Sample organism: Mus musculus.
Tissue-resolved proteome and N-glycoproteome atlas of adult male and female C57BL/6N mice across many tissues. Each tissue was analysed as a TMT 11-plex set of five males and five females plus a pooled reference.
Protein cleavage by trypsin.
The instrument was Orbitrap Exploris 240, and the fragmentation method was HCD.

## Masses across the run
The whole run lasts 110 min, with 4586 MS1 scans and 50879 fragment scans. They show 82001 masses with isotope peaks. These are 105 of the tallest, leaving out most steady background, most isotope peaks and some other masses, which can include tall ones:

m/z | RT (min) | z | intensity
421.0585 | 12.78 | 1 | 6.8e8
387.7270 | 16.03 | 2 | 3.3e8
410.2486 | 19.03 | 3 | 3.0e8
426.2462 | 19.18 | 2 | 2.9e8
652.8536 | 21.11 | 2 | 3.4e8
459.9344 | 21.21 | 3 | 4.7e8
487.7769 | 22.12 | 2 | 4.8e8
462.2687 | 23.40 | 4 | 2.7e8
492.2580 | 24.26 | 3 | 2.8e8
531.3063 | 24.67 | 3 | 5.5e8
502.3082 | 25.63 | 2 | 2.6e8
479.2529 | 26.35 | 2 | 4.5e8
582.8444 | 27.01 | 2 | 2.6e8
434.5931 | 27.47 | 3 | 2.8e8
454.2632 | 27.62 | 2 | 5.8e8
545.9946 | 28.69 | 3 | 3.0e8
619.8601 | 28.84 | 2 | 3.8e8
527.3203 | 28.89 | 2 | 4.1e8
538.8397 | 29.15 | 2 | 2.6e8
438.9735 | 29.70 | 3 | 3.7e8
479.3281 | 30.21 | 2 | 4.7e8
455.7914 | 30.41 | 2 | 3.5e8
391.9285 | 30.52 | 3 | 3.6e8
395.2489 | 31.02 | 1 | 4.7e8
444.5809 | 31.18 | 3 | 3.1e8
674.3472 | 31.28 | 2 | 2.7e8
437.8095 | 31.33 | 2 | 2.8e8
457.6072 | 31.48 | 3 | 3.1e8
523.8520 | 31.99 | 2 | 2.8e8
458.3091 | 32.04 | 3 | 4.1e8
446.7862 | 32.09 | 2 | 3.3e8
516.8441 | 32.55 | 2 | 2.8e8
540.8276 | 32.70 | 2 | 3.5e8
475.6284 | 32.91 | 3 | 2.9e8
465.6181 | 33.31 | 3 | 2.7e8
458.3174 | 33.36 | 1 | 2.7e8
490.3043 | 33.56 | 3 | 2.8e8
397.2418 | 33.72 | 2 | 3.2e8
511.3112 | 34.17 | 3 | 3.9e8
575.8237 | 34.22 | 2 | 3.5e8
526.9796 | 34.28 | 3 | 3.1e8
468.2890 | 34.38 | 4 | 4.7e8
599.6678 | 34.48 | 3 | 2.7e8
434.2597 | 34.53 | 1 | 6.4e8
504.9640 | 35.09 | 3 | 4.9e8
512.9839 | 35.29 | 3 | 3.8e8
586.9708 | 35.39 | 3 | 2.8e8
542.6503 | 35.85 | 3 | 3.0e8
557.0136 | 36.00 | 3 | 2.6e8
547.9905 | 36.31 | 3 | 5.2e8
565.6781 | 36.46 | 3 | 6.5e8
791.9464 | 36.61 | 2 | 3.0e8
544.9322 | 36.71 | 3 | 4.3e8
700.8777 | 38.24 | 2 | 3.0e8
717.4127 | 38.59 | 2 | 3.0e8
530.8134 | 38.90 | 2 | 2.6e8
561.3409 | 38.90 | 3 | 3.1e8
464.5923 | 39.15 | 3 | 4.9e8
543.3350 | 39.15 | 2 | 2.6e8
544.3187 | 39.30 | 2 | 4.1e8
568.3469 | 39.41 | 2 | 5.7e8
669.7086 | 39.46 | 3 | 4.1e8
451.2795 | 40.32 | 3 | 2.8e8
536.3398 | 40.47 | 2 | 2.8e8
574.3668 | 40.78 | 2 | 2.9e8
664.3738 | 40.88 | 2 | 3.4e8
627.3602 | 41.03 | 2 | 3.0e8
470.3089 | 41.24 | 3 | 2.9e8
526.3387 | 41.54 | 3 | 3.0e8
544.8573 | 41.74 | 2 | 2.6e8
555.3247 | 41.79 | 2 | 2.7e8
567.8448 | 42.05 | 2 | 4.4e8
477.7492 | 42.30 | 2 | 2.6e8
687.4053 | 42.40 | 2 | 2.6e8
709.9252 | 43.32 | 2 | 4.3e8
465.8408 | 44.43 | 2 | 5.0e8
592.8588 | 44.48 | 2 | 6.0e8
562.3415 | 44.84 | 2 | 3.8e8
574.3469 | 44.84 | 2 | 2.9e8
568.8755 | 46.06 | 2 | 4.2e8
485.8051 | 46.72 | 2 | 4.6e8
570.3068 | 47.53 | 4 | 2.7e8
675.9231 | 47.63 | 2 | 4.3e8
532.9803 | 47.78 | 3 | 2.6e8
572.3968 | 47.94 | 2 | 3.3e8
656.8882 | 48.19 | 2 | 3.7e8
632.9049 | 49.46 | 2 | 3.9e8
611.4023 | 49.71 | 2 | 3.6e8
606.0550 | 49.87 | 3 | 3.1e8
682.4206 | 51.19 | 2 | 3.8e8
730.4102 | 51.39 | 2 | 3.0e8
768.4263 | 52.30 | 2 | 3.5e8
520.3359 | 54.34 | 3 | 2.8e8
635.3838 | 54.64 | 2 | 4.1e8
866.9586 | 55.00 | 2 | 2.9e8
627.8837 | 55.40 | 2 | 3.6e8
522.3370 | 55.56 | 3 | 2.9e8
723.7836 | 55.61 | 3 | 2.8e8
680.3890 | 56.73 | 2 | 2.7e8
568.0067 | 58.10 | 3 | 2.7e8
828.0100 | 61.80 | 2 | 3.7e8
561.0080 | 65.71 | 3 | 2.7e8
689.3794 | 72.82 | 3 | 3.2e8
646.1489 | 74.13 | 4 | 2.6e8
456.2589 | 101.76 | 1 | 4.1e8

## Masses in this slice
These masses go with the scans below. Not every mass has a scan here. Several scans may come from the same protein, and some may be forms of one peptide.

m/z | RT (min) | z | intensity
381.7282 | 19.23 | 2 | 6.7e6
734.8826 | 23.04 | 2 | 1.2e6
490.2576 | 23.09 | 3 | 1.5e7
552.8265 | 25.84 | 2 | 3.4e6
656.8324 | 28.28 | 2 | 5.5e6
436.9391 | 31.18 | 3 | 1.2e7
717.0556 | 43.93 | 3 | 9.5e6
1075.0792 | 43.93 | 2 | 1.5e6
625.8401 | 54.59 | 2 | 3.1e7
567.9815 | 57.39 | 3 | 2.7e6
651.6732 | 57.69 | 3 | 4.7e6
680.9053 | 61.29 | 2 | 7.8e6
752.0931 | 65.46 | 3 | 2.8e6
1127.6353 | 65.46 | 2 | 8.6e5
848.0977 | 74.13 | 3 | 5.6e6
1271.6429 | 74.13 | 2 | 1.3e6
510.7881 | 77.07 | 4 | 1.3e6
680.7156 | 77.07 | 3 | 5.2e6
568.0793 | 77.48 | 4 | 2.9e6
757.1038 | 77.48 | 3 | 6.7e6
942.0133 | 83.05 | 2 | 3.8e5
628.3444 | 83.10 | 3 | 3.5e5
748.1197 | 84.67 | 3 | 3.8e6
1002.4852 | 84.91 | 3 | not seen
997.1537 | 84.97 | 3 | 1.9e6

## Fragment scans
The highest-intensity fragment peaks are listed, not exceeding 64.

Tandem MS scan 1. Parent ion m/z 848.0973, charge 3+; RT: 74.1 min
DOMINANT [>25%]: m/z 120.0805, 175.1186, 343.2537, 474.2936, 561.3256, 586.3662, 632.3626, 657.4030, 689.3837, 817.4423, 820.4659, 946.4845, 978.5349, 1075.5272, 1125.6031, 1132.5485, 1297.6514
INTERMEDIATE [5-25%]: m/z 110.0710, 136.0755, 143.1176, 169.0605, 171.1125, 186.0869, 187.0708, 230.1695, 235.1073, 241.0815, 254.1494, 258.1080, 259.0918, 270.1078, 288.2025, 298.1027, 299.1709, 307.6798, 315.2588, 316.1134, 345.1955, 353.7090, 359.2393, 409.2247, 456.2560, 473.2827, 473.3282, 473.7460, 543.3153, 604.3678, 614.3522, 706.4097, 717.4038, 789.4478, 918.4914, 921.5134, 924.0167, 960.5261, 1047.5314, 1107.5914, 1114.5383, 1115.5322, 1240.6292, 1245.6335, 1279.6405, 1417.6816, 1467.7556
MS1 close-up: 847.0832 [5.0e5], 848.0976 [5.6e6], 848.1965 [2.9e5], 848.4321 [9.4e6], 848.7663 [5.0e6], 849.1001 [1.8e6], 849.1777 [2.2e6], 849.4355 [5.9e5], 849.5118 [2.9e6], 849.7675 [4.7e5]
Putative peptide: [TMT6plex]-IMSAGQEEGIGDFGTYALNALR, 99%
Protein: Dimethylglycine dehydrogenase, mitochondrial (Dmgdh, Q9DBT9)
Fragment annotation:
mz,ion
1132.5485,b9+
1297.6514,y12+
817.4423,b6+
978.5349,y9+
632.3626,b4+
689.3837,b5+
1125.6031,y10+
946.4845,b7+
820.4659,y7+
120.0805,imm F
561.3256,b3+
657.4030,y6+
1075.5272,b8+
175.1186,y1+
586.3662,y5+
474.2936,b2+
343.2537,b1+
473.2827,y4+
241.0815,EE-H2O internal
143.1176,GI-CO internal
1240.6292,y11+
921.5134,y8+
789.4478,a6+
186.0869,GQ internal
298.1027,EEG-H2O internal
230.1695,intact tag
614.3522,b4-H2O+
136.0755,imm Y
1279.6405,y12-H2O+
918.4914,a7+
316.1134,EEG internal
1417.6816,b12+
259.0918,EE internal
543.3153,b3-H2O+
1245.6335,b10+
604.3678,a4+
1467.7556,y14+
359.2393,y3+
288.2025,y2+
315.2588,a1+
299.1709,ALN internal
171.1125,GI internal
235.1073,YA internal
187.0708,EG internal
169.0605,EG-H2O internal
1115.5322,b9-NH3+
1047.5314,a8+
456.2560,y4-NH3+
1114.5383,b9-H2O+
960.5261,y9-H2O+
1107.5914,y10-H2O+
258.1080,QE internal

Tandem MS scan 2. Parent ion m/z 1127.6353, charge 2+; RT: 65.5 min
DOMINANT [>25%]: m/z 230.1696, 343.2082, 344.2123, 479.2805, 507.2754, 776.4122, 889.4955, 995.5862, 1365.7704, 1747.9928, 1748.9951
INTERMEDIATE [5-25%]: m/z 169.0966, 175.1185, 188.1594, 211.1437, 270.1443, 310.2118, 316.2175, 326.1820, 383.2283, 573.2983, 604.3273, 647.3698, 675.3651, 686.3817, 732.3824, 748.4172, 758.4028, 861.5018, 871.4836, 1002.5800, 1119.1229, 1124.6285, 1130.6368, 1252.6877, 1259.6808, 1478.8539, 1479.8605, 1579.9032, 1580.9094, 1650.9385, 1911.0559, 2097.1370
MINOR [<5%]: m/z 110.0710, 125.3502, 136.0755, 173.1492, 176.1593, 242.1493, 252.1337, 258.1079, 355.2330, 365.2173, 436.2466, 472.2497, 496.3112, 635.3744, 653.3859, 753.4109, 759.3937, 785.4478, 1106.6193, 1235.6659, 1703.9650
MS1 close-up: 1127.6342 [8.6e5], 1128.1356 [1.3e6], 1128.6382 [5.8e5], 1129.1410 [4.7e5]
Putative peptide: [TMT6plex]-NYPATIIQEPLVLTEPAR, 99%
Protein: Dimethylglycine dehydrogenase, mitochondrial (Dmgdh, Q9DBT9)
Fragment annotation:
mz,ion
344.2123,b1+
507.2754,b2+
479.2805,a2+
1748.9951,y16+ M+1
995.5862,y9+
230.1696,intact tag
1747.9928,y16+
343.2082,y3+
1365.7704,y12+
776.4122,b5+
889.4955,b6+
175.1185,y1+
1252.6877,y11+
1259.6808,b9+
1002.5800,b7+
316.2175,a1+
675.3651,b4+
1124.6285,y10+
1479.8605,y13+ M+1
326.1820,y3-NH3+
1478.8539,y13+
1130.6368,b8+
1580.9094,y14+ M+1
686.3817,y6+
1119.1229,p-NH3++
270.1443,PAT internal
1579.9032,y14+
1650.9385,y15+
310.2118,PLV internal
861.5018,a6+
647.3698,a4+
748.4172,a5+
383.2283,PATI internal
871.4836,b6-H2O+
169.0966,PA internal
1911.0559,y17+
573.2983,y5+
758.4028,b5-H2O+
211.1437,PL internal
604.3273,b3+
136.0755,imm Y
472.2497,y4+
1235.6659,y11-NH3+
252.1337,PAT-H2O internal
785.4478,y7+
258.1079,QE internal
1106.6193,y10-H2O+
242.1493,IQ internal
653.3859,PLVLTE internal
496.3112,PATII internal
355.2330,IIQ internal

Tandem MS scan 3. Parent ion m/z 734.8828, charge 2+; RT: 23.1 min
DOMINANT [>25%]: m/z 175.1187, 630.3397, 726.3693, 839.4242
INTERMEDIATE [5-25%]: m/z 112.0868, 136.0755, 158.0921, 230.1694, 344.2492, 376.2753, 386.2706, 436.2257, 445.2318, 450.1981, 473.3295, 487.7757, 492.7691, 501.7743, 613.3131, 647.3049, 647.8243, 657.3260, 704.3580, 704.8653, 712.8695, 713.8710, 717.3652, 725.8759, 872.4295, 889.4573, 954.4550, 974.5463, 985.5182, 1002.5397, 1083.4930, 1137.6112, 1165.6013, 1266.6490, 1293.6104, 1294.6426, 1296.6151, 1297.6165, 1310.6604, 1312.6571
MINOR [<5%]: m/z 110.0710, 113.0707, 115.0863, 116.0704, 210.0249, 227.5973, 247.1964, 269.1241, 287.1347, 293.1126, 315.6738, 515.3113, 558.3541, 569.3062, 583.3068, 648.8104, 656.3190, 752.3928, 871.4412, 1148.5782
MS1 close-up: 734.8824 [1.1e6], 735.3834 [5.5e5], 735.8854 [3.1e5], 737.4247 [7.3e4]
Putative peptide: [TMT6plex]-REDSATLYER, 99%
Protein: Dimethylglycine dehydrogenase, mitochondrial (Dmgdh, Q9DBT9)
Fragment annotation:
mz,ion
726.3693,p-NH3++
175.1187,y1+
839.4242,y7+
630.3397,b3+
725.8759,p-H2O++
230.1694,intact tag
501.7743,b7++
136.0755,imm Y
1294.6426,b9+
1083.4930,y9+
1266.6490,a9+
445.2318,b6++
613.3131,b3-NH3+
1002.5397,b7+
717.3652,b4+
974.5463,a7+
872.4295,b6-NH3+
492.7691,b7-H2O++
112.0868,imm R-NH3
386.2706,b1+
158.0921,y1-NH3+
647.8243,b9++
450.1981,y3-NH3+
954.4550,y8+
985.5182,b7-NH3+
889.4573,b6+
436.2257,b6-H2O++
1137.6112,a8+
1165.6013,b8+
583.3068,b8++
515.3113,b2+
293.1126,YE internal
1148.5782,b8-NH3+
287.1347,y2-NH3+
871.4412,b6-H2O+
752.3928,y6+

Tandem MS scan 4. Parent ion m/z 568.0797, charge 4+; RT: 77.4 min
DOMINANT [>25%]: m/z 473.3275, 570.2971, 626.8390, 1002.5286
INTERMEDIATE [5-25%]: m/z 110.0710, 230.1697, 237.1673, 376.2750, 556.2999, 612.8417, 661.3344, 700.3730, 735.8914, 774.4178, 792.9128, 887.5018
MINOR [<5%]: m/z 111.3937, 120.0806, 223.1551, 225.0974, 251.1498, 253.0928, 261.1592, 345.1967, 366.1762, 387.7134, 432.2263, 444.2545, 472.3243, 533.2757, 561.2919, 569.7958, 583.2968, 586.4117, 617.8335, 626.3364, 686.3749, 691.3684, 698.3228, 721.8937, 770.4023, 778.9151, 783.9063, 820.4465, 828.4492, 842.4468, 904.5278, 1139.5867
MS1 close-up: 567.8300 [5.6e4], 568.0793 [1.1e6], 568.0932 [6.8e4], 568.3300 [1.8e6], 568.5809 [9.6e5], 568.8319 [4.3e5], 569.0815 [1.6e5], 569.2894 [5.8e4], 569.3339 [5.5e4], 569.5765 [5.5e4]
Putative peptide: [TMT6plex]-DSTQLLDHLFANVIPK[TMT6plex], 99%
Protein: Dimethylglycine dehydrogenase, mitochondrial (Dmgdh, Q9DBT9)
Fragment annotation:
mz,ion
473.3275,y2+
570.2971,b8++
1002.5286,b7+
626.8390,b9++
792.9128,b12++
110.0710,imm H
700.3730,b10++
735.8914,b11++
376.2750,y1+
237.1673,y2++
230.1697,intact tag
661.3344,b4+
774.4178,b5+
887.5018,b6+
842.4468,b13++
1139.5867,b8+
120.0806,imm F
617.8335,b9-H2O++
533.2757,b3+
366.1762,LDH internal
225.0974,DH-CO internal
561.2919,b8-H2O++
251.1498,HL internal
253.0928,DH internal
691.3684,b10-H2O++
345.1967,b1+
432.2263,b2+
783.9063,b12-H2O++
223.1551,HL-CO internal
261.1592,LF internal
586.4117,y3+

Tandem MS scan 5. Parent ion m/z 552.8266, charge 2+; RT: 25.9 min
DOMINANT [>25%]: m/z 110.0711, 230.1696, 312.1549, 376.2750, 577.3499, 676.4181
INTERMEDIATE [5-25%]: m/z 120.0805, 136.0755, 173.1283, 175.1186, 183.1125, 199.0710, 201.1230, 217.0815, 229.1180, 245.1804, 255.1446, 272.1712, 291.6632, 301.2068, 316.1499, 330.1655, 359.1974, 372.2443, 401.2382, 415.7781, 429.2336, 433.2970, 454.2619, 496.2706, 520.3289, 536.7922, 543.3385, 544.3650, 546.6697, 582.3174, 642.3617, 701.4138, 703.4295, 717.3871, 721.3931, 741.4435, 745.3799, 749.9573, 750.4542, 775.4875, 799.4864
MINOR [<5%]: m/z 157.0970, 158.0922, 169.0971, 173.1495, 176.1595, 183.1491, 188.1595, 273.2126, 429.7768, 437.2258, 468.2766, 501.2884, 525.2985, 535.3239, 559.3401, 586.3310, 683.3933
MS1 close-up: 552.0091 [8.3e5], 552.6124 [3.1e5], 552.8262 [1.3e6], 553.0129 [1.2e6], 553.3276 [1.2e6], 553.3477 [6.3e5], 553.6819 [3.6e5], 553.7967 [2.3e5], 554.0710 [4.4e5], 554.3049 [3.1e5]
Putative peptide: LSEVVGSGK[TMT6plex], 99%
Protein: Lipoamide acyltransferase component of branched-chain alpha-keto acid dehydrogenase complex, mitochondrial (Dbt, P53395)
Fragment annotation:
mz,ion
577.3499,y4+
230.1696,intact tag
676.4181,y5+
312.1549,b3-H2O+
376.2750,y1+
183.1125,b2-H2O+
433.2970,y2+
520.3289,y3+
201.1230,b2+
330.1655,b3+
217.0815,SE internal
316.1499,SEV internal
775.4875,y6+
173.1283,a2+
401.2382,a4+
429.2336,b4+
199.0710,SE-H2O internal
229.1180,EV internal
157.0970,VG internal
559.3401,y4-H2O+

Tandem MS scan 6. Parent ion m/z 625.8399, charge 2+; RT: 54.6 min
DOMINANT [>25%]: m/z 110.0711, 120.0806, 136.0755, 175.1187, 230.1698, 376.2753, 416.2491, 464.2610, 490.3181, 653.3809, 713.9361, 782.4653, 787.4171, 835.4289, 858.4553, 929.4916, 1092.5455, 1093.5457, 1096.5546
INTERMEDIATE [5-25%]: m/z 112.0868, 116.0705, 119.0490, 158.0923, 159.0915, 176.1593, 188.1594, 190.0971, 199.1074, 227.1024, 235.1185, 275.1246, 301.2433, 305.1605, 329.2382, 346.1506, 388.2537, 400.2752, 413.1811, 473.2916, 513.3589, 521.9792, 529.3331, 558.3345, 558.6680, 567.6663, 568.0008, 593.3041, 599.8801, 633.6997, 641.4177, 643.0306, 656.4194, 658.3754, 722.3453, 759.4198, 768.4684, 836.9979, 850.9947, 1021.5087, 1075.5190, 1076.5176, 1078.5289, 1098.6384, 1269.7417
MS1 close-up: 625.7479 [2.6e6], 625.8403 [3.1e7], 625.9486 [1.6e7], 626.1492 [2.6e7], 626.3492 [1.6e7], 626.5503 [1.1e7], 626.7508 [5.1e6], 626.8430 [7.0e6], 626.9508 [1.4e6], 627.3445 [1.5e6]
Putative peptide: [TMT6plex]-WIEEAAFR, 99%
Protein: Dimethylglycine dehydrogenase, mitochondrial (Dmgdh, Q9DBT9)
Fragment annotation:
mz,ion
230.1698,intact tag
120.0806,imm F
175.1187,y1+
787.4171,b4+
858.4553,b5+
929.4916,b6+
464.2610,y4+
835.4289,y7+
416.2491,b1+
159.0915,imm W
658.3754,b3+
593.3041,y5+
305.1605,y2-NH3+
529.3331,b2+
722.3453,y6+
158.0923,y1-NH3+
388.2537,a1+
759.4198,a4+
112.0868,imm R-NH3

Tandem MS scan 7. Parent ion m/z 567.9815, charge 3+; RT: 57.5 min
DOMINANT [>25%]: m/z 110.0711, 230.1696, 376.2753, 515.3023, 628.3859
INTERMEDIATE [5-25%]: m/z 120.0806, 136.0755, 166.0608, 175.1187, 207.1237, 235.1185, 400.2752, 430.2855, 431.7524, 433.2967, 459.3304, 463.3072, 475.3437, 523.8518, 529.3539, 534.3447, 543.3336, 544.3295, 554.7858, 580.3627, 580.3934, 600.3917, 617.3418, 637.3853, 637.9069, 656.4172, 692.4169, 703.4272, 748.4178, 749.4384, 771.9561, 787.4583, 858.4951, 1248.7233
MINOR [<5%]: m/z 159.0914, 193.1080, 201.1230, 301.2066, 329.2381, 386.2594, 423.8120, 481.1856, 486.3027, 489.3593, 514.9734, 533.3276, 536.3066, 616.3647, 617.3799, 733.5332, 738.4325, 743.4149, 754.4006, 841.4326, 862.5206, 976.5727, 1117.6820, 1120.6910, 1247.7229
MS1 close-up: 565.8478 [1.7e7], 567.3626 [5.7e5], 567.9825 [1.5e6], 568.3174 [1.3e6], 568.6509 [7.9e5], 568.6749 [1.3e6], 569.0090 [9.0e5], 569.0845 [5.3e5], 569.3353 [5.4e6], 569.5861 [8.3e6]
Putative peptide: [TMT6plex]-VGFTNISHMLTPR, 98%
Protein: Dimethylglycine dehydrogenase, mitochondrial (Dmgdh, Q9DBT9)
Fragment annotation:
mz,ion
110.0711,imm H
230.1696,intact tag
120.0806,imm F
748.4178,b5+
617.3418,y5+
175.1187,y1+
841.4326,y7+
533.3276,b3+
754.4006,y6+
386.2594,b2+
329.2381,b1+
616.3647,b4-H2O+
486.3027,y4+
Probable co-eluting peptide: [TMT6plex]-TVVYGITTGFGK[TMT6plex] (3+), giving y1+ 376.2753, b2+ 430.2855, y2+ 433.2967, b3+ 529.3539, y3+ 580.3627, y4+ 637.3853, b4+ 692.4169, y5+ 738.4325, b5+ 749.4384, b6+ 862.5206

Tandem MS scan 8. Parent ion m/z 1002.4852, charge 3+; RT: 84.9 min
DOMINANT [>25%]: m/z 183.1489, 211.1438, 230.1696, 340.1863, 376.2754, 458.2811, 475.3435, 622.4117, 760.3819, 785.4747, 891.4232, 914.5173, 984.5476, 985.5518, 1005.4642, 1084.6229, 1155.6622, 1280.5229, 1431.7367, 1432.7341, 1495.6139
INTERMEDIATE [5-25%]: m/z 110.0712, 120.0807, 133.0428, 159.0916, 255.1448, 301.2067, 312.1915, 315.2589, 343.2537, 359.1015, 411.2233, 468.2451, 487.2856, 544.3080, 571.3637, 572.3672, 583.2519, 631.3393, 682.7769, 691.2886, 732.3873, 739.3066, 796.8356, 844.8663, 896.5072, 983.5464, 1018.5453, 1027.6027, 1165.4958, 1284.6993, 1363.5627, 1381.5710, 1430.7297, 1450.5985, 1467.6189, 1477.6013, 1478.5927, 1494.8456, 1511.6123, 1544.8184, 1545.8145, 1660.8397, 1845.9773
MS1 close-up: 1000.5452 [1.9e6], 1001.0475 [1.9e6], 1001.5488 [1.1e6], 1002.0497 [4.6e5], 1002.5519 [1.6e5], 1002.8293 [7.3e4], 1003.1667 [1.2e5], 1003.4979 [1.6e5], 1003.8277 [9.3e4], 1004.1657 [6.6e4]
Putative peptide: [TMT6plex]-AWGSEMNC[Carbamidomethyl]DTNP[Oxidation]LEAGLEYFVK[TMT6plex], 99%
Protein: Dimethylglycine dehydrogenase, mitochondrial (Dmgdh, Q9DBT9)
Fragment annotation:
mz,ion
376.2754,y1+
1495.6139,b11+
785.4747,y4+
475.3435,y2+
760.3819,b5+
914.5173,y5+
1084.6229,y7+
622.4117,y3+
891.4232,b6+
230.1696,intact tag
1005.4642,b7+
1155.6622,y8+
1280.5229,b9+
1284.6993,y9+
631.3393,b4+
1381.5710,b10+
1027.6027,y6+
487.2856,b2+
1478.5927,b11-NH3+
301.2067,b1+
1165.4958,b8+
120.0807,imm F
1467.6189,a11+
159.0916,imm W
1477.6013,b11-H2O+
544.3080,b3+
1363.5627,b10-H2O+
896.5072,y5-H2O+
732.3873,a5+
133.0428,imm C(cam)

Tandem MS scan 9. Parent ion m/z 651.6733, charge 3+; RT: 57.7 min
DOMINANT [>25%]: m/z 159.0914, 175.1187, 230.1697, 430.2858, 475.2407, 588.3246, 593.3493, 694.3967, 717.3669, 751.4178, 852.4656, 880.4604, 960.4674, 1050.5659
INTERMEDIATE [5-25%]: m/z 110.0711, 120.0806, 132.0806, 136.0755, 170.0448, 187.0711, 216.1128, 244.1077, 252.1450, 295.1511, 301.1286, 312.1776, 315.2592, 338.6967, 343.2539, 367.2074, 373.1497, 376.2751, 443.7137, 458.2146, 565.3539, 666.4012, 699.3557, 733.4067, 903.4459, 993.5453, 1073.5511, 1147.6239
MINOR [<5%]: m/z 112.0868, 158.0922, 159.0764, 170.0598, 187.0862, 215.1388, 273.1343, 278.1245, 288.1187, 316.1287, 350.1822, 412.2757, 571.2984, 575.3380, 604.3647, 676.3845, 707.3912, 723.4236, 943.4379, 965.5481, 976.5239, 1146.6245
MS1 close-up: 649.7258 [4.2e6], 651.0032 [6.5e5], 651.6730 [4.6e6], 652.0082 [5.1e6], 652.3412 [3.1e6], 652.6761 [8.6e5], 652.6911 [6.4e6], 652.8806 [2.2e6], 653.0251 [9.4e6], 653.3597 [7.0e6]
Putative peptide: [TMT6plex]-ISYTGELGWELYHR, 99%
Protein: Dimethylglycine dehydrogenase, mitochondrial (Dmgdh, Q9DBT9)
Fragment annotation:
mz,ion
880.4604,b6+
159.0914,imm W
960.4674,y7+
751.4178,b5+
717.3669,y5+
588.3246,y4+
175.1187,y1+
852.4656,a6+
1050.5659,b8+
694.3967,b4+
430.2858,b2+
593.3493,b3+
230.1697,intact tag
475.2407,y3+
110.0711,imm H
903.4459,y6+
343.2539,b1+
136.0755,imm Y
312.1776,y2+
244.1077,GW internal
1073.5511,y8+
993.5453,b7+
187.0711,GE internal
295.1511,y2-NH3+
216.1128,GW-CO internal
565.3539,a3+
443.7137,y6-NH3++
315.2592,a1+
699.3557,y5-H2O+
373.1497,GWE internal
733.4067,b5-H2O+
301.1286,YH internal
666.4012,a4+
458.2146,y3-NH3+
943.4379,y7-NH3+
158.0922,y1-NH3+
571.2984,y4-NH3+
316.1287,WE internal
676.3845,b4-H2O+
159.0764,TG internal
575.3380,b3-H2O+
350.1822,y5-H2O++
965.5481,a7+
288.1187,TGE internal
723.4236,a5+
273.1343,YH-CO internal
112.0868,imm R-NH3
412.2757,b2-H2O+

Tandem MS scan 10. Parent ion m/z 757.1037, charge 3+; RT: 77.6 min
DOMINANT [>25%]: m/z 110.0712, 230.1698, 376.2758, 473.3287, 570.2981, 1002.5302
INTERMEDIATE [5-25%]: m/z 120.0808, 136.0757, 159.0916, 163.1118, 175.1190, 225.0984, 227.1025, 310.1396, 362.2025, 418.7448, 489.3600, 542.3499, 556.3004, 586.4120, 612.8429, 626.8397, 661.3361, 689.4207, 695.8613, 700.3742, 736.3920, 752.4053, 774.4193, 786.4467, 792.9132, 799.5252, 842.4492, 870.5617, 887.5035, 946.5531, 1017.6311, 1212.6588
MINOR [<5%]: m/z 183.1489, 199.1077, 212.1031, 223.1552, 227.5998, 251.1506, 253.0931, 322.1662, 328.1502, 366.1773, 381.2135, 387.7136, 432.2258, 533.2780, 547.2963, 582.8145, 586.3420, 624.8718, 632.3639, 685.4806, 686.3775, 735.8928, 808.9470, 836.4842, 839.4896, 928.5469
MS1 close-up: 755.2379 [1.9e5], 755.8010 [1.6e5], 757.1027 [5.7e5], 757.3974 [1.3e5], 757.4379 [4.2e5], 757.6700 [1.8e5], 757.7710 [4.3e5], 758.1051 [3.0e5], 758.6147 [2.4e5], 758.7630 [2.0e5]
Same neutral mass as scan 4, in a different charge state and at about the same time. Shared peaks include that scan's b9++, b10++, b11++, b12++, b13++, y1+, y2+ and y3+.
Putative peptide: [TMT6plex]-DSTQLLDHLFANVIPK[TMT6plex], 99%
Protein: Dimethylglycine dehydrogenase, mitochondrial (Dmgdh, Q9DBT9)
Fragment annotation:
mz,ion
473.3287,y2+
110.0712,imm H
1002.5302,b7+
570.2981,b8++
230.1698,intact tag
376.2758,y1+
661.3361,b4+
774.4193,b5+
120.0808,imm F
626.8397,b9++
586.4120,y3+
887.5035,b6+
792.9132,b12++
700.3742,b10++
870.5617,y6+
225.0984,DH-CO internal
1017.6311,y7+
799.5252,y5+
842.4492,b13++
253.0931,DH internal
735.8928,b11++
533.2780,b3+
251.1506,HL internal
685.4806,y4+
432.2258,b2+
223.1552,HL-CO internal
366.1773,LDH internal
Probable co-eluting peptide: [TMT6plex]-IAQFLSGIPETVPLSTVNR (3+), giving y1+ 175.1190, b3+ 542.3499, b4+ 689.4207, y7+ 786.4467, b7+ 946.5531, y11+ 1212.6588

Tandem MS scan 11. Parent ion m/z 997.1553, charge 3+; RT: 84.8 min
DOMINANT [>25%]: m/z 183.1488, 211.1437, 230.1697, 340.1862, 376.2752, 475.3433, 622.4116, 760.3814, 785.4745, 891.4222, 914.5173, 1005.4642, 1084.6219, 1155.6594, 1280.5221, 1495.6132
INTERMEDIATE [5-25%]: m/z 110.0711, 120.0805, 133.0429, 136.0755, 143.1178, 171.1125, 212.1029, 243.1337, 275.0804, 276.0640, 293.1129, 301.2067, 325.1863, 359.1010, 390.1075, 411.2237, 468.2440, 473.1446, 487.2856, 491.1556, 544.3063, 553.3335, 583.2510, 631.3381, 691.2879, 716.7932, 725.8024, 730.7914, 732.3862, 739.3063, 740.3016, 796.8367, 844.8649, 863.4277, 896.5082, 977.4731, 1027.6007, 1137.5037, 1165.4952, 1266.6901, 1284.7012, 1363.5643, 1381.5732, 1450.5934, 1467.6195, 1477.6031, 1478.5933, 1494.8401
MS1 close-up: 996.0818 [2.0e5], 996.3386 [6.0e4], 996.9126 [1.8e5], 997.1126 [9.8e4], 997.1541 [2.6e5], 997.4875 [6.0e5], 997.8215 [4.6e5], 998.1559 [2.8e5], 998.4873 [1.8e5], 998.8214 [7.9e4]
Against scan 8, this peptide measures about 15.99 Da lighter. The peaks in common include scan 8's y2+, y3+, y4+, y5+, y6+, y7+, y8+ and y9+.
Putative peptide: [TMT6plex]-AWGSEMNC[Carbamidomethyl]DTNPLEAGLEYFVK[TMT6plex], 99%
Protein: Dimethylglycine dehydrogenase, mitochondrial (Dmgdh, Q9DBT9)
Fragment annotation:
mz,ion
376.2752,y1+
475.3433,y2+
622.4116,y3+
760.3814,b5+
785.4745,y4+
1495.6132,b11+
1005.4642,b7+
914.5173,y5+
1084.6219,y7+
891.4222,b6+
183.1488,PL-CO internal
340.1862,PLE internal
211.1437,PL internal
230.1697,intact tag
1155.6594,y8+
1280.5221,b9+
487.2856,b2+
301.2067,b1+
631.3381,b4+
1381.5732,b10+
1284.7012,y9+
544.3063,b3+
1165.4952,b8+
1027.6007,y6+
732.3862,a5+
1478.5933,b11-NH3+
120.0805,imm F
1494.8401,y11+
411.2237,PLEA internal
1467.6195,a11+
276.0640,C[Carbamidomethyl]D internal
133.0429,imm C(cam)
136.0755,imm Y
896.5082,y5-H2O+
1477.6031,b11-H2O+
390.1075,NC[Carbamidomethyl]D internal
243.1337,LE internal
863.4277,a6+
1137.5037,a8+
325.1863,NPL internal
143.1178,GL-CO internal
1363.5643,b10-H2O+
171.1125,GL internal
468.2440,PLEAG internal
212.1029,NP internal
1266.6901,y9-H2O+
293.1129,EY internal
275.0804,NC[Carbamidomethyl] internal
977.4731,a7+
491.1556,NC[Carbamidomethyl]DT internal

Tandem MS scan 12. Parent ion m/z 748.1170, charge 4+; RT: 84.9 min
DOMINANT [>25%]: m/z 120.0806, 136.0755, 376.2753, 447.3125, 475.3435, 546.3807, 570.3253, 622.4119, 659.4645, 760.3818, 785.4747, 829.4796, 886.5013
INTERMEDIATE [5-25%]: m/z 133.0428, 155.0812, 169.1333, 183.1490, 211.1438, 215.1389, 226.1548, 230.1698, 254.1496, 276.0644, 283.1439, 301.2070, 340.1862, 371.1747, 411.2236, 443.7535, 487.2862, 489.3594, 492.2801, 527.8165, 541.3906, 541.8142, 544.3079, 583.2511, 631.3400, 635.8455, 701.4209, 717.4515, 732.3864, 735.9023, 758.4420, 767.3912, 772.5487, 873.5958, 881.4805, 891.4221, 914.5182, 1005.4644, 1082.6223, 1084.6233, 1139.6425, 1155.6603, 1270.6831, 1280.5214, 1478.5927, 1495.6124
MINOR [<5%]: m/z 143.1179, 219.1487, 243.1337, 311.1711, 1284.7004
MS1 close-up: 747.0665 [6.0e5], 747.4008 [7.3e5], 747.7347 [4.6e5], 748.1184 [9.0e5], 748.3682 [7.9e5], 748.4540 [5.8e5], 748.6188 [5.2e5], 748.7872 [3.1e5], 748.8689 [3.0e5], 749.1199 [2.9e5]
The same neutral mass as scan 11, in a different charge state and at about the same time. The peaks in common include scan 11's y1+, y2+, y3+, y4+, y5+, y7+, y8+ and y9+.
Putative peptide: [TMT6plex]-AWGSEMNC[Carbamidomethyl]DTNPLEAGLEYFVK[TMT6plex], 99%
Protein: Dimethylglycine dehydrogenase, mitochondrial (Dmgdh, Q9DBT9)
Fragment annotation:
mz,ion
376.2753,y1+
475.3435,y2+
136.0755,imm Y
760.3818,b5+
120.0806,imm F
622.4119,y3+
785.4747,y4+
891.4221,b6+
230.1698,intact tag
914.5182,y5+
183.1490,PL-CO internal
340.1862,PLE internal
1495.6124,b11+
1005.4644,b7+
1084.6233,y7+
631.3400,b4+
211.1438,PL internal
544.3079,b3+
301.2070,b1+
487.2862,b2+
133.0428,imm C(cam)
732.3864,a5+
1280.5214,b9+
1155.6603,y8+
411.2236,PLEA internal
215.1389,LE-CO internal
1478.5927,b11-NH3+
276.0644,C[Carbamidomethyl]D internal
243.1337,LE internal
1284.7004,y9+
Probable co-eluting peptide: [TMT6plex]-VLVC[Carbamidomethyl]GAGPVGMVTLLVAK[TMT6plex] (3+), giving y2+ 447.3125, b3+ 541.3906, y3+ 546.3807, y4+ 659.4645, b4+ 701.4209, b5+ 758.4420, y5+ 772.5487, b6+ 829.4796, y6+ 873.5958, b7+ 886.5013, b9+ 1082.6223, b10+ 1139.6425, b11+ 1270.6831

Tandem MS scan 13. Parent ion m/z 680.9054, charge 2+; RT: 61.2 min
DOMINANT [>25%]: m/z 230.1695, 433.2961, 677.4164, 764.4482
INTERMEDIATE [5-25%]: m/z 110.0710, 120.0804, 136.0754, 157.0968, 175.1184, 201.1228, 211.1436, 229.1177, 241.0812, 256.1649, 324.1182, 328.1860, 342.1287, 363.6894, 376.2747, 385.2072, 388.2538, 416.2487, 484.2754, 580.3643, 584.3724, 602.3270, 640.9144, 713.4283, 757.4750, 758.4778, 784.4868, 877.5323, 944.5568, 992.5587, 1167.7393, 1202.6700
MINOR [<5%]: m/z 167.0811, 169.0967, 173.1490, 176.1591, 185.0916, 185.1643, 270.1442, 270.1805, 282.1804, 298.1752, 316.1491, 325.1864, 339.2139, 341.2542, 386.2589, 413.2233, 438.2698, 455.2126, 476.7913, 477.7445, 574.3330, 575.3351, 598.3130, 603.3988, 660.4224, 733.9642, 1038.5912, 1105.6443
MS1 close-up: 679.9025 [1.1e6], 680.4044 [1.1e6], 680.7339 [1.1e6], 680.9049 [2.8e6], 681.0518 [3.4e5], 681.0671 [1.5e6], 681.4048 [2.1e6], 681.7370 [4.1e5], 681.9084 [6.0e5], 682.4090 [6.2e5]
Putative peptide: VGVIDLSPFGK[TMT6plex], 99%
Protein: Dimethylglycine dehydrogenase, mitochondrial (Dmgdh, Q9DBT9)
Fragment annotation:
mz,ion
677.4164,y4+
230.1695,intact tag
764.4482,y5+
433.2961,y2+
376.2747,y1+
256.1649,b3+
992.5587,y7+
580.3643,y3+
877.5323,y6+
385.2072,GVID internal
157.0968,b2+
120.0804,imm F
229.1177,ID internal
201.1228,LS internal
328.1860,VID internal
484.2754,b5+
167.0811,SP-H2O internal
270.1805,GVI internal
298.1752,LSP internal
185.0916,SP internal
1105.6443,y8+
316.1491,DLS internal

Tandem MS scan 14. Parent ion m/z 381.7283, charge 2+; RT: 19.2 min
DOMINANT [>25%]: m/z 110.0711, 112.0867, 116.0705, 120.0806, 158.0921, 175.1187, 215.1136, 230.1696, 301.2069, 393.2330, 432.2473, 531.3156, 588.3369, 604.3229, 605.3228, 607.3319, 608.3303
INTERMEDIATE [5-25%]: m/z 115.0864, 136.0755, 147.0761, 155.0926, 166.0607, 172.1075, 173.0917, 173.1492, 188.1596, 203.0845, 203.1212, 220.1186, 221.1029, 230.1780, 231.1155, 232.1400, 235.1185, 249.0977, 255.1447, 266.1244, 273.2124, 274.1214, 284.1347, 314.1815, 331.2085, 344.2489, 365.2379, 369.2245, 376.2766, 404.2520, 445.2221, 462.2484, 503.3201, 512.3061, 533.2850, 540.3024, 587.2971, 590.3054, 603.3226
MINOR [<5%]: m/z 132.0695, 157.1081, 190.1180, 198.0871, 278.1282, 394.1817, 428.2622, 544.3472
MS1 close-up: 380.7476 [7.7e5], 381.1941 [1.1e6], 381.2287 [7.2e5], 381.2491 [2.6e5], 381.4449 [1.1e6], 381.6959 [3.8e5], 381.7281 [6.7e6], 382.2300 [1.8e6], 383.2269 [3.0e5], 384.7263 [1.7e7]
Putative peptide: unassigned

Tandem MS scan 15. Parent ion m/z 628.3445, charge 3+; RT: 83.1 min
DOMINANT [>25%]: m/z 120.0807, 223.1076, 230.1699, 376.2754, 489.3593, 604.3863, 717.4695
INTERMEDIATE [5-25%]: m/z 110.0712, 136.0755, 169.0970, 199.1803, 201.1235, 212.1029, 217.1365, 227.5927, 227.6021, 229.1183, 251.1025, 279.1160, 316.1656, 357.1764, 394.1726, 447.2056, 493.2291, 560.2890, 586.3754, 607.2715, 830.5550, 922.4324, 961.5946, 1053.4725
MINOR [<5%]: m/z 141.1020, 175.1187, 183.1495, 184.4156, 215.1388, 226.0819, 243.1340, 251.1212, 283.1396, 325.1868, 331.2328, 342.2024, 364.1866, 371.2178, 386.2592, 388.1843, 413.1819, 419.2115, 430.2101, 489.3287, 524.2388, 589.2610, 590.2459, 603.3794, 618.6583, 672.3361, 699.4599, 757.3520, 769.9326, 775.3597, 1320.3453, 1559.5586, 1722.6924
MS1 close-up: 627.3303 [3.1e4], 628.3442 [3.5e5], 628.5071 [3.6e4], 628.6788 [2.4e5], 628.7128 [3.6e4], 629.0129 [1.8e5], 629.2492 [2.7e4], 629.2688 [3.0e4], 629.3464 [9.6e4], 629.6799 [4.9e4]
Putative peptide: SYLENPAFMLLDLK[TMT6plex], 99%
Protein: Lipoamide acyltransferase component of branched-chain alpha-keto acid dehydrogenase complex, mitochondrial (Dbt, P53395)
Fragment annotation:
mz,ion
604.3863,y3+
376.2754,y1+
489.3593,y2+
223.1076,a2+
717.4695,y4+
120.0807,imm F
230.1699,intact tag
251.1025,b2+
316.1656,PAF internal
830.5550,y5+
169.0970,PA internal
136.0755,imm Y
922.4324,b8+
201.1235,LD-CO internal
212.1029,NP internal
607.2715,b5+
229.1183,LD internal
447.2056,PAFM internal
357.1764,LEN internal
279.1160,FM internal
961.5946,y6+
1053.4725,b9+
560.2890,PAFML internal
493.2291,b4+
586.3754,y3-H2O+
243.1340,LE internal
364.1866,b3+
141.1020,PA-CO internal
590.2459,b5-NH3+
757.3520,b7-H2O+
775.3597,b7+
283.1396,NPA internal
430.2101,NPAF internal
251.1212,FM-CO internal
342.2024,LLD internal
699.4599,y4-H2O+
215.1388,LE-CO internal
589.2610,b5-H2O+

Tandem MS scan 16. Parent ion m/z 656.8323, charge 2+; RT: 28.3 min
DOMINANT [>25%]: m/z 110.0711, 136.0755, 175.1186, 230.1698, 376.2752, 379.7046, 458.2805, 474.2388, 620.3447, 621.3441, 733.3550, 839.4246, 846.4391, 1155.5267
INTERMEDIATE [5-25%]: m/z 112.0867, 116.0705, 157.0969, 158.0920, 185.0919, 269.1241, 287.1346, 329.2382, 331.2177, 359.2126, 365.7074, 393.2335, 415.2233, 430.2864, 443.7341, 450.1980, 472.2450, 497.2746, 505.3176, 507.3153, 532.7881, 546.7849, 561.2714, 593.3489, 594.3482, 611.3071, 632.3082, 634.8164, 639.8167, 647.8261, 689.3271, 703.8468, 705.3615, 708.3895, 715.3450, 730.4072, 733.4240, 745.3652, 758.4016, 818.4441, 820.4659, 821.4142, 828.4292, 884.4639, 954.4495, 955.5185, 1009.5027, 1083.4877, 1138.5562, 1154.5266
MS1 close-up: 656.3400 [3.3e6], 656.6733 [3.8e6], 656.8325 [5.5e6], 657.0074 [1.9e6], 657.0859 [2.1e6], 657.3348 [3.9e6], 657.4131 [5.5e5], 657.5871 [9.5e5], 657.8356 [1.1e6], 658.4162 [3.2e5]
Relative to scan 3, this peptide measures about 156.10 Da lighter. Recurring here: scan 3's y1+, y7+ and y8+. Shifted by that mass: that scan's b2+ to 359.2126 (b1+ here), b3+ to 474.2388 (b2+ here), b4+ to 561.2714 (b3+ here), b6+ to 733.3550 (b5+ here), b7+ to 846.4391 (b6+ here).
Putative peptide: [TMT6plex]-EDSATLYER, 99%
Protein: Dimethylglycine dehydrogenase, mitochondrial (Dmgdh, Q9DBT9)
Fragment annotation:
mz,ion
175.1186,y1+
230.1698,intact tag
733.3550,b5+
839.4246,y7+
136.0755,imm Y
846.4391,b6+
474.2388,b2+
632.3082,b4+
715.3450,b5-H2O+
954.4495,y8+
1009.5027,b7+
828.4292,b6-H2O+
450.1980,y3-NH3+
359.2126,b1+
647.8261,p-H2O++
561.2714,b3+
818.4441,a6+
821.4142,y7-H2O+
158.0920,y1-NH3+
287.1346,y2-NH3+
705.3615,a5+
112.0867,imm R-NH3
331.2177,a1+
Probable co-eluting peptide: [TMT6plex]-VEYHAGGSTQNSMK[TMT6plex] (3+), giving y1+ 376.2752, b2+ 458.2805, y2+ 507.3153, y3+ 594.3482, b3+ 621.3441, y4+ 708.3895, b4+ 758.4016

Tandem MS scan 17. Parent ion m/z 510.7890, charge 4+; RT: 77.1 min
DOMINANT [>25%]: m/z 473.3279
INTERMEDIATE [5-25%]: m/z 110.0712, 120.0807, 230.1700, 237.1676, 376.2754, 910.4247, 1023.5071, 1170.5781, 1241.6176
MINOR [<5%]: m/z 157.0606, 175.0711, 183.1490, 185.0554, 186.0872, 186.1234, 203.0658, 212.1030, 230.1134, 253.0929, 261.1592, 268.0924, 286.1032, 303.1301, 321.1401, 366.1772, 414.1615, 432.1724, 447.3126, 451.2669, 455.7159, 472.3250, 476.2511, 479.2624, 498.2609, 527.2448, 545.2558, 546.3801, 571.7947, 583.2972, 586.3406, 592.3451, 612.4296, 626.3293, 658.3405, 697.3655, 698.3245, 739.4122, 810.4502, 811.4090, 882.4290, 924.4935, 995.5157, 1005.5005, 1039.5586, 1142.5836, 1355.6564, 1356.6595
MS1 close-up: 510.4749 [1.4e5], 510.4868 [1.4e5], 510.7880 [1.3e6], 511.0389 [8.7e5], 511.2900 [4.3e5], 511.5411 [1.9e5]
Compared with scan 10, this peptide measures about 229.16 Da lighter. Shared peaks include scan 10's y1+ and y2+. Shifted by that mass, divided by the ion's charge: that scan's b2+ to 203.0658, b4+ to 432.1724, b5+ to 545.2558, b6+ to 658.3405, b8++ to 455.7159.
Putative peptide: DSTQLLDHLFANVIPK[TMT6plex], 99%
Protein: Dimethylglycine dehydrogenase, mitochondrial (Dmgdh, Q9DBT9)
Fragment annotation:
mz,ion
473.3279,y2+
376.2754,y1+
237.1676,y2++
120.0807,imm F
230.1700,intact tag
1023.5071,b9+
910.4247,b8+
1170.5781,b10+
1241.6176,b11+
110.0712,imm H
286.1032,b3-H2O+
1356.6595,b12+ M+1
1355.6564,b12+
230.1134,TQ internal
366.1772,LDH internal
175.0711,a2+
479.2624,LLDH internal
203.0658,b2+
186.0872,AN internal
432.1724,b4+
414.1615,b4-H2O+
545.2558,b5+
455.7159,b8++
253.0929,DH internal
882.4290,a8+
995.5157,a9+
185.0554,b2-H2O+
261.1592,LF internal
1005.5005,b9-H2O+
212.1030,TQ-H2O internal
527.2448,b5-H2O+
1142.5836,a10+
658.3405,b6+

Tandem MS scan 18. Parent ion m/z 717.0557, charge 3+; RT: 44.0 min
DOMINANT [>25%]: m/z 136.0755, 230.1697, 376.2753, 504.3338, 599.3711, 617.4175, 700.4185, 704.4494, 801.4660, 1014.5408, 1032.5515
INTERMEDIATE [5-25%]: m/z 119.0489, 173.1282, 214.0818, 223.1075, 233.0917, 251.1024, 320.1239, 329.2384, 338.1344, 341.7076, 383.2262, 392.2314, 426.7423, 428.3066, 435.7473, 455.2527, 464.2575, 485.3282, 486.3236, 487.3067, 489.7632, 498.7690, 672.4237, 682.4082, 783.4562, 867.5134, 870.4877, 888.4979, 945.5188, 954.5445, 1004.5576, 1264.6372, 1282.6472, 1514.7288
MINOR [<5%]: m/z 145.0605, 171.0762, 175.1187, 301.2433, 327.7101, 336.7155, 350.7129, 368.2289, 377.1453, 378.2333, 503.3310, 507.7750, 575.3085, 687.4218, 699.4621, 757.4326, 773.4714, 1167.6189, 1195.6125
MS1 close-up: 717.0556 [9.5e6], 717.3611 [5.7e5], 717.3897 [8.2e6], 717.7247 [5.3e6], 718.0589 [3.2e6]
Putative peptide: [TMT6plex]-VVGNTTSGSYSYSIQK[TMT6plex], 99%
Protein: Dimethylglycine dehydrogenase, mitochondrial (Dmgdh, Q9DBT9)
Fragment annotation:
mz,ion
136.0755,imm Y
504.3338,y2+
704.4494,y4+
376.2753,y1+
1014.5408,b9-H2O+
617.4175,y3+
1032.5515,b9+
700.4185,b5+
230.1697,intact tag
599.3711,b4+
801.4660,b6+
867.5134,y5+
487.3067,y2-NH3+
223.1075,SY-CO internal
954.5445,y6+
945.5188,b8+
888.4979,b7+
428.3066,b2+
251.1024,SY internal
329.2384,b1+
1264.6372,b11-H2O+
682.4082,b5-H2O+
320.1239,SYS-H2O internal
1004.5576,a9+
485.3282,b3+
672.4237,a5+
486.3236,y2-H2O+
783.4562,b6-H2O+
338.1344,SYS internal
870.4877,b7-H2O+
233.0917,SY-H2O internal
1514.7288,b13-H2O+
1282.6472,b11+
1195.6125,b10+
773.4714,a6+
301.2433,a1+
1167.6189,a10+
145.0605,SG internal
687.4218,y4-NH3+

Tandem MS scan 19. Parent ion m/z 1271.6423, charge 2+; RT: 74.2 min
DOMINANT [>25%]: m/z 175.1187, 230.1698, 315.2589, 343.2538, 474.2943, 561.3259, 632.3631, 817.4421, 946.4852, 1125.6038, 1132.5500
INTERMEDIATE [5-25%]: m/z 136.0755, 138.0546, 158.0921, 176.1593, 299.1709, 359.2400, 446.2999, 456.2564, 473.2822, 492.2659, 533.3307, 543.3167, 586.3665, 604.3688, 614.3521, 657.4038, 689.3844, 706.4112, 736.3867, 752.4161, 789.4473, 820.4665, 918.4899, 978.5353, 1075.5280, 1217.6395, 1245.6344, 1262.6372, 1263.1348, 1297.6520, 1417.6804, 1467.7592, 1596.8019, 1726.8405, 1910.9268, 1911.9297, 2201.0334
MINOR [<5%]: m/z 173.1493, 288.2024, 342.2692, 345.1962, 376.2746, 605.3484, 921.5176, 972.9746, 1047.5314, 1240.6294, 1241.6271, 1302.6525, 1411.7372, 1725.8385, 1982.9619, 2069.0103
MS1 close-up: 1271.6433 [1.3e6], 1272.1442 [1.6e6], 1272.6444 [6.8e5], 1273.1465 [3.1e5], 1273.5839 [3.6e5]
The same neutral mass as scan 1, in a different charge state and at about the same time. Shared peaks include that scan's y6+, y7+, y8+, y9+, y10+, y11+, y12+ and y14+.
Putative peptide: [TMT6plex]-IMSAGQEEGIGDFGTYALNALR, 99%
Protein: Dimethylglycine dehydrogenase, mitochondrial (Dmgdh, Q9DBT9)
Fragment annotation:
mz,ion
230.1698,intact tag
1125.6038,y10+
343.2538,b1+
561.3259,b3+
315.2589,a1+
474.2943,b2+
175.1187,y1+
632.3631,b4+
946.4852,b7+
1132.5500,b9+
817.4421,b6+
1297.6520,y12+
1075.5280,b8+
1467.7592,y14+
1263.1348,p-NH3++
689.3844,b5+
1417.6804,b12+
1245.6344,b10+
1596.8019,y15+
604.3688,a4+
978.5353,y9+
473.2822,y4+
1911.9297,y18+ M+1
789.4473,a6+
657.4038,y6+
446.2999,a2+
586.3665,y5+
533.3307,a3+
456.2564,y4-NH3+
1726.8405,y16+ M+1
820.4665,y7+
299.1709,ALN internal
1262.6372,p-H2O++
359.2400,y3+
918.4899,a7+
1910.9268,y18+
614.3521,b4-H2O+
1217.6395,a10+
158.0921,y1-NH3+
136.0755,imm Y
543.3167,b3-H2O+
1302.6525,b11+
1047.5314,a8+
921.5176,y8+
1241.6271,y11+ M+1
288.2024,y2+
1240.6294,y11+
1725.8385,y16+

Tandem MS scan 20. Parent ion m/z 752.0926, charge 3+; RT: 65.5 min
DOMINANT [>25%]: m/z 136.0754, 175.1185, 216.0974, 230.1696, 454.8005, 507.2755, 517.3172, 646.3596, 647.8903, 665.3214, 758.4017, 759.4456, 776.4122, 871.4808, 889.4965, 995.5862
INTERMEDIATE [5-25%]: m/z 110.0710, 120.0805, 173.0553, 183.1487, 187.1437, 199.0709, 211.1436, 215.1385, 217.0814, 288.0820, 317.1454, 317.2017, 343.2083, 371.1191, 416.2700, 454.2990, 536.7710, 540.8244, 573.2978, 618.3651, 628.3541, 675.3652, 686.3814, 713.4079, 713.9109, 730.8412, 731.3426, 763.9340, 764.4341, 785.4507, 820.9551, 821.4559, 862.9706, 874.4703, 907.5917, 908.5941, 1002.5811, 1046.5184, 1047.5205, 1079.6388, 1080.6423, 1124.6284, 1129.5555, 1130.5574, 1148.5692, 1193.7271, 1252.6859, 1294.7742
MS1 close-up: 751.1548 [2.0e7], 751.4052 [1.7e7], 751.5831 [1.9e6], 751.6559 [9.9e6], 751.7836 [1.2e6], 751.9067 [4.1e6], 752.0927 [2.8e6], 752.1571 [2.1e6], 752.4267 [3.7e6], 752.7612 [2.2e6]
The same neutral mass as scan 2, in a different charge state and at about the same time. Recurring here: scan 2's y1+, y3+, y5+, y6+, y7+, y9+, y10+ and y11+.
Putative peptide: [TMT6plex]-NYPATIIQEPLVLTEPAR, 99%
Protein: Dimethylglycine dehydrogenase, mitochondrial (Dmgdh, Q9DBT9)
Fragment annotation:
mz,ion
995.5862,y9+
776.4122,b5+
889.4965,b6+
136.0754,imm Y
175.1185,y1+
230.1696,intact tag
871.4808,b6-H2O+
758.4017,b5-H2O+
507.2755,b2+
686.3814,y6+
343.2083,y3+
675.3652,b4+
785.4507,y7+
1124.6284,y10+
1002.5811,b7+
573.2978,y5+
1252.6859,y11+
Probable co-eluting peptide: [TMT6plex]-SVTELNGDTITNTMTLGDIVYK[TMT6plex]R (4+), giving b2+ 416.2700, b3+ 517.3172, b4+ 646.3596, b5+ 759.4456, y5+ 907.5917, y7+ 1079.6388

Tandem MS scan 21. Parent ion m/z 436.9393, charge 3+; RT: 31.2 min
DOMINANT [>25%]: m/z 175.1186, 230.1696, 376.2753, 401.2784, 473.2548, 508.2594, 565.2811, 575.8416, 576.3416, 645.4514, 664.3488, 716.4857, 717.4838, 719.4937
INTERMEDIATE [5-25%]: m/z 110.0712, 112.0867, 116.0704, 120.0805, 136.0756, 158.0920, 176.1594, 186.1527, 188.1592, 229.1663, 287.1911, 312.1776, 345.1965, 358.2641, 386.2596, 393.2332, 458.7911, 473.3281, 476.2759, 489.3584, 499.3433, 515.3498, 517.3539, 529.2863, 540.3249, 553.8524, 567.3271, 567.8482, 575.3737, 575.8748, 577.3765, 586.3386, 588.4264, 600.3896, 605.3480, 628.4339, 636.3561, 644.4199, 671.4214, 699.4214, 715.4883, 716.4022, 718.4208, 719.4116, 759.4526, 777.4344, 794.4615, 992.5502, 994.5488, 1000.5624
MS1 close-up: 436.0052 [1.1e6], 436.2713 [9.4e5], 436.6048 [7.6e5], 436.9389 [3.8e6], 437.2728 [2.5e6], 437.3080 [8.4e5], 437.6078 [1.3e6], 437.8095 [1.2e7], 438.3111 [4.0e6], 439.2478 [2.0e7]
Putative peptide: [TMT6plex]-YDGVIK[TMT6plex]R, 99%
Protein: Lipoamide acyltransferase component of branched-chain alpha-keto acid dehydrogenase complex, mitochondrial (Dbt, P53395)
Fragment annotation:
mz,ion
230.1696,intact tag
175.1186,y1+
401.2784,y5++
508.2594,b2+
565.2811,b3+
664.3488,b4+
515.3498,y2-NH3+
158.0920,y1-NH3+
628.4339,y3-NH3+
136.0756,imm Y
636.3561,a4+
567.8482,b6++
112.0867,imm R-NH3
458.7911,y6++
777.4344,b5+
393.2332,b1+

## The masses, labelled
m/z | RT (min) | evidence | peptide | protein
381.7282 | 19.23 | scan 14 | unknown | -
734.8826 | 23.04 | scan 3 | [TMT6plex]-REDSATLYER | Dmgdh
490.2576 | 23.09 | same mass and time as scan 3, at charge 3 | [TMT6plex]-REDSATLYER | Dmgdh
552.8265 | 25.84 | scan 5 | LSEVVGSGK[TMT6plex] | Dbt
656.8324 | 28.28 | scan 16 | [TMT6plex]-EDSATLYER | Dmgdh
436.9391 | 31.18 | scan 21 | [TMT6plex]-YDGVIK[TMT6plex]R | Dbt
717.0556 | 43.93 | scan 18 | [TMT6plex]-VVGNTTSGSYSYSIQK[TMT6plex] | Dmgdh
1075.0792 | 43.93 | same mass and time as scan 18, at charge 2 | [TMT6plex]-VVGNTTSGSYSYSIQK[TMT6plex] | Dmgdh
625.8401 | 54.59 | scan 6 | [TMT6plex]-WIEEAAFR | Dmgdh
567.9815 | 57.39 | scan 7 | [TMT6plex]-VGFTNISHMLTPR | Dmgdh
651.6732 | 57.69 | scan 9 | [TMT6plex]-ISYTGELGWELYHR | Dmgdh
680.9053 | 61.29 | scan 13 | VGVIDLSPFGK[TMT6plex] | Dmgdh
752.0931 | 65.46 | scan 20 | [TMT6plex]-NYPATIIQEPLVLTEPAR | Dmgdh
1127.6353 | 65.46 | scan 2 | [TMT6plex]-NYPATIIQEPLVLTEPAR | Dmgdh
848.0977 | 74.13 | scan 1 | [TMT6plex]-IMSAGQEEGIGDFGTYALNALR | Dmgdh
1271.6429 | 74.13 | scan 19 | [TMT6plex]-IMSAGQEEGIGDFGTYALNALR | Dmgdh
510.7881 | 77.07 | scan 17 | DSTQLLDHLFANVIPK[TMT6plex] | Dmgdh
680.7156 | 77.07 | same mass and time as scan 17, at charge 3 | DSTQLLDHLFANVIPK[TMT6plex] | Dmgdh
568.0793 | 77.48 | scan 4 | [TMT6plex]-DSTQLLDHLFANVIPK[TMT6plex] | Dmgdh
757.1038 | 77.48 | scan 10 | [TMT6plex]-DSTQLLDHLFANVIPK[TMT6plex] | Dmgdh
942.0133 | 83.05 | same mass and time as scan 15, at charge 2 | SYLENPAFMLLDLK[TMT6plex] | Dbt
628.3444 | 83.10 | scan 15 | SYLENPAFMLLDLK[TMT6plex] | Dbt
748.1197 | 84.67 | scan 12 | [TMT6plex]-AWGSEMNC[Carbamidomethyl]DTNPLEAGLEYFVK[TMT6plex] | Dmgdh
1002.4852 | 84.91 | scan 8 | [TMT6plex]-AWGSEMNC[Carbamidomethyl]DTNP[Oxidation]LEAGLEYFVK[TMT6plex] | Dmgdh
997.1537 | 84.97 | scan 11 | [TMT6plex]-AWGSEMNC[Carbamidomethyl]DTNPLEAGLEYFVK[TMT6plex] | Dmgdh

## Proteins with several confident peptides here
- Scans 1, 2, 3, 4, 6, 7, 8, 9, 10, 11, 12, 13, 16, 17, 18, 19 and 20: 11 peptides of Dimethylglycine dehydrogenase, mitochondrial (Dmgdh, Q9DBT9). These scans cover residues 522-532, 539-567, 599-606, 667-712, 719-740, 789-804 and 830-847 of its 869 residues.
- Scans 5, 15 and 21: 3 peptides of Lipoamide acyltransferase component of branched-chain alpha-keto acid dehydrogenase complex, mitochondrial (Dbt, P53395). These scans cover residues 114-120, 188-196 and 469-482 of its 482 residues.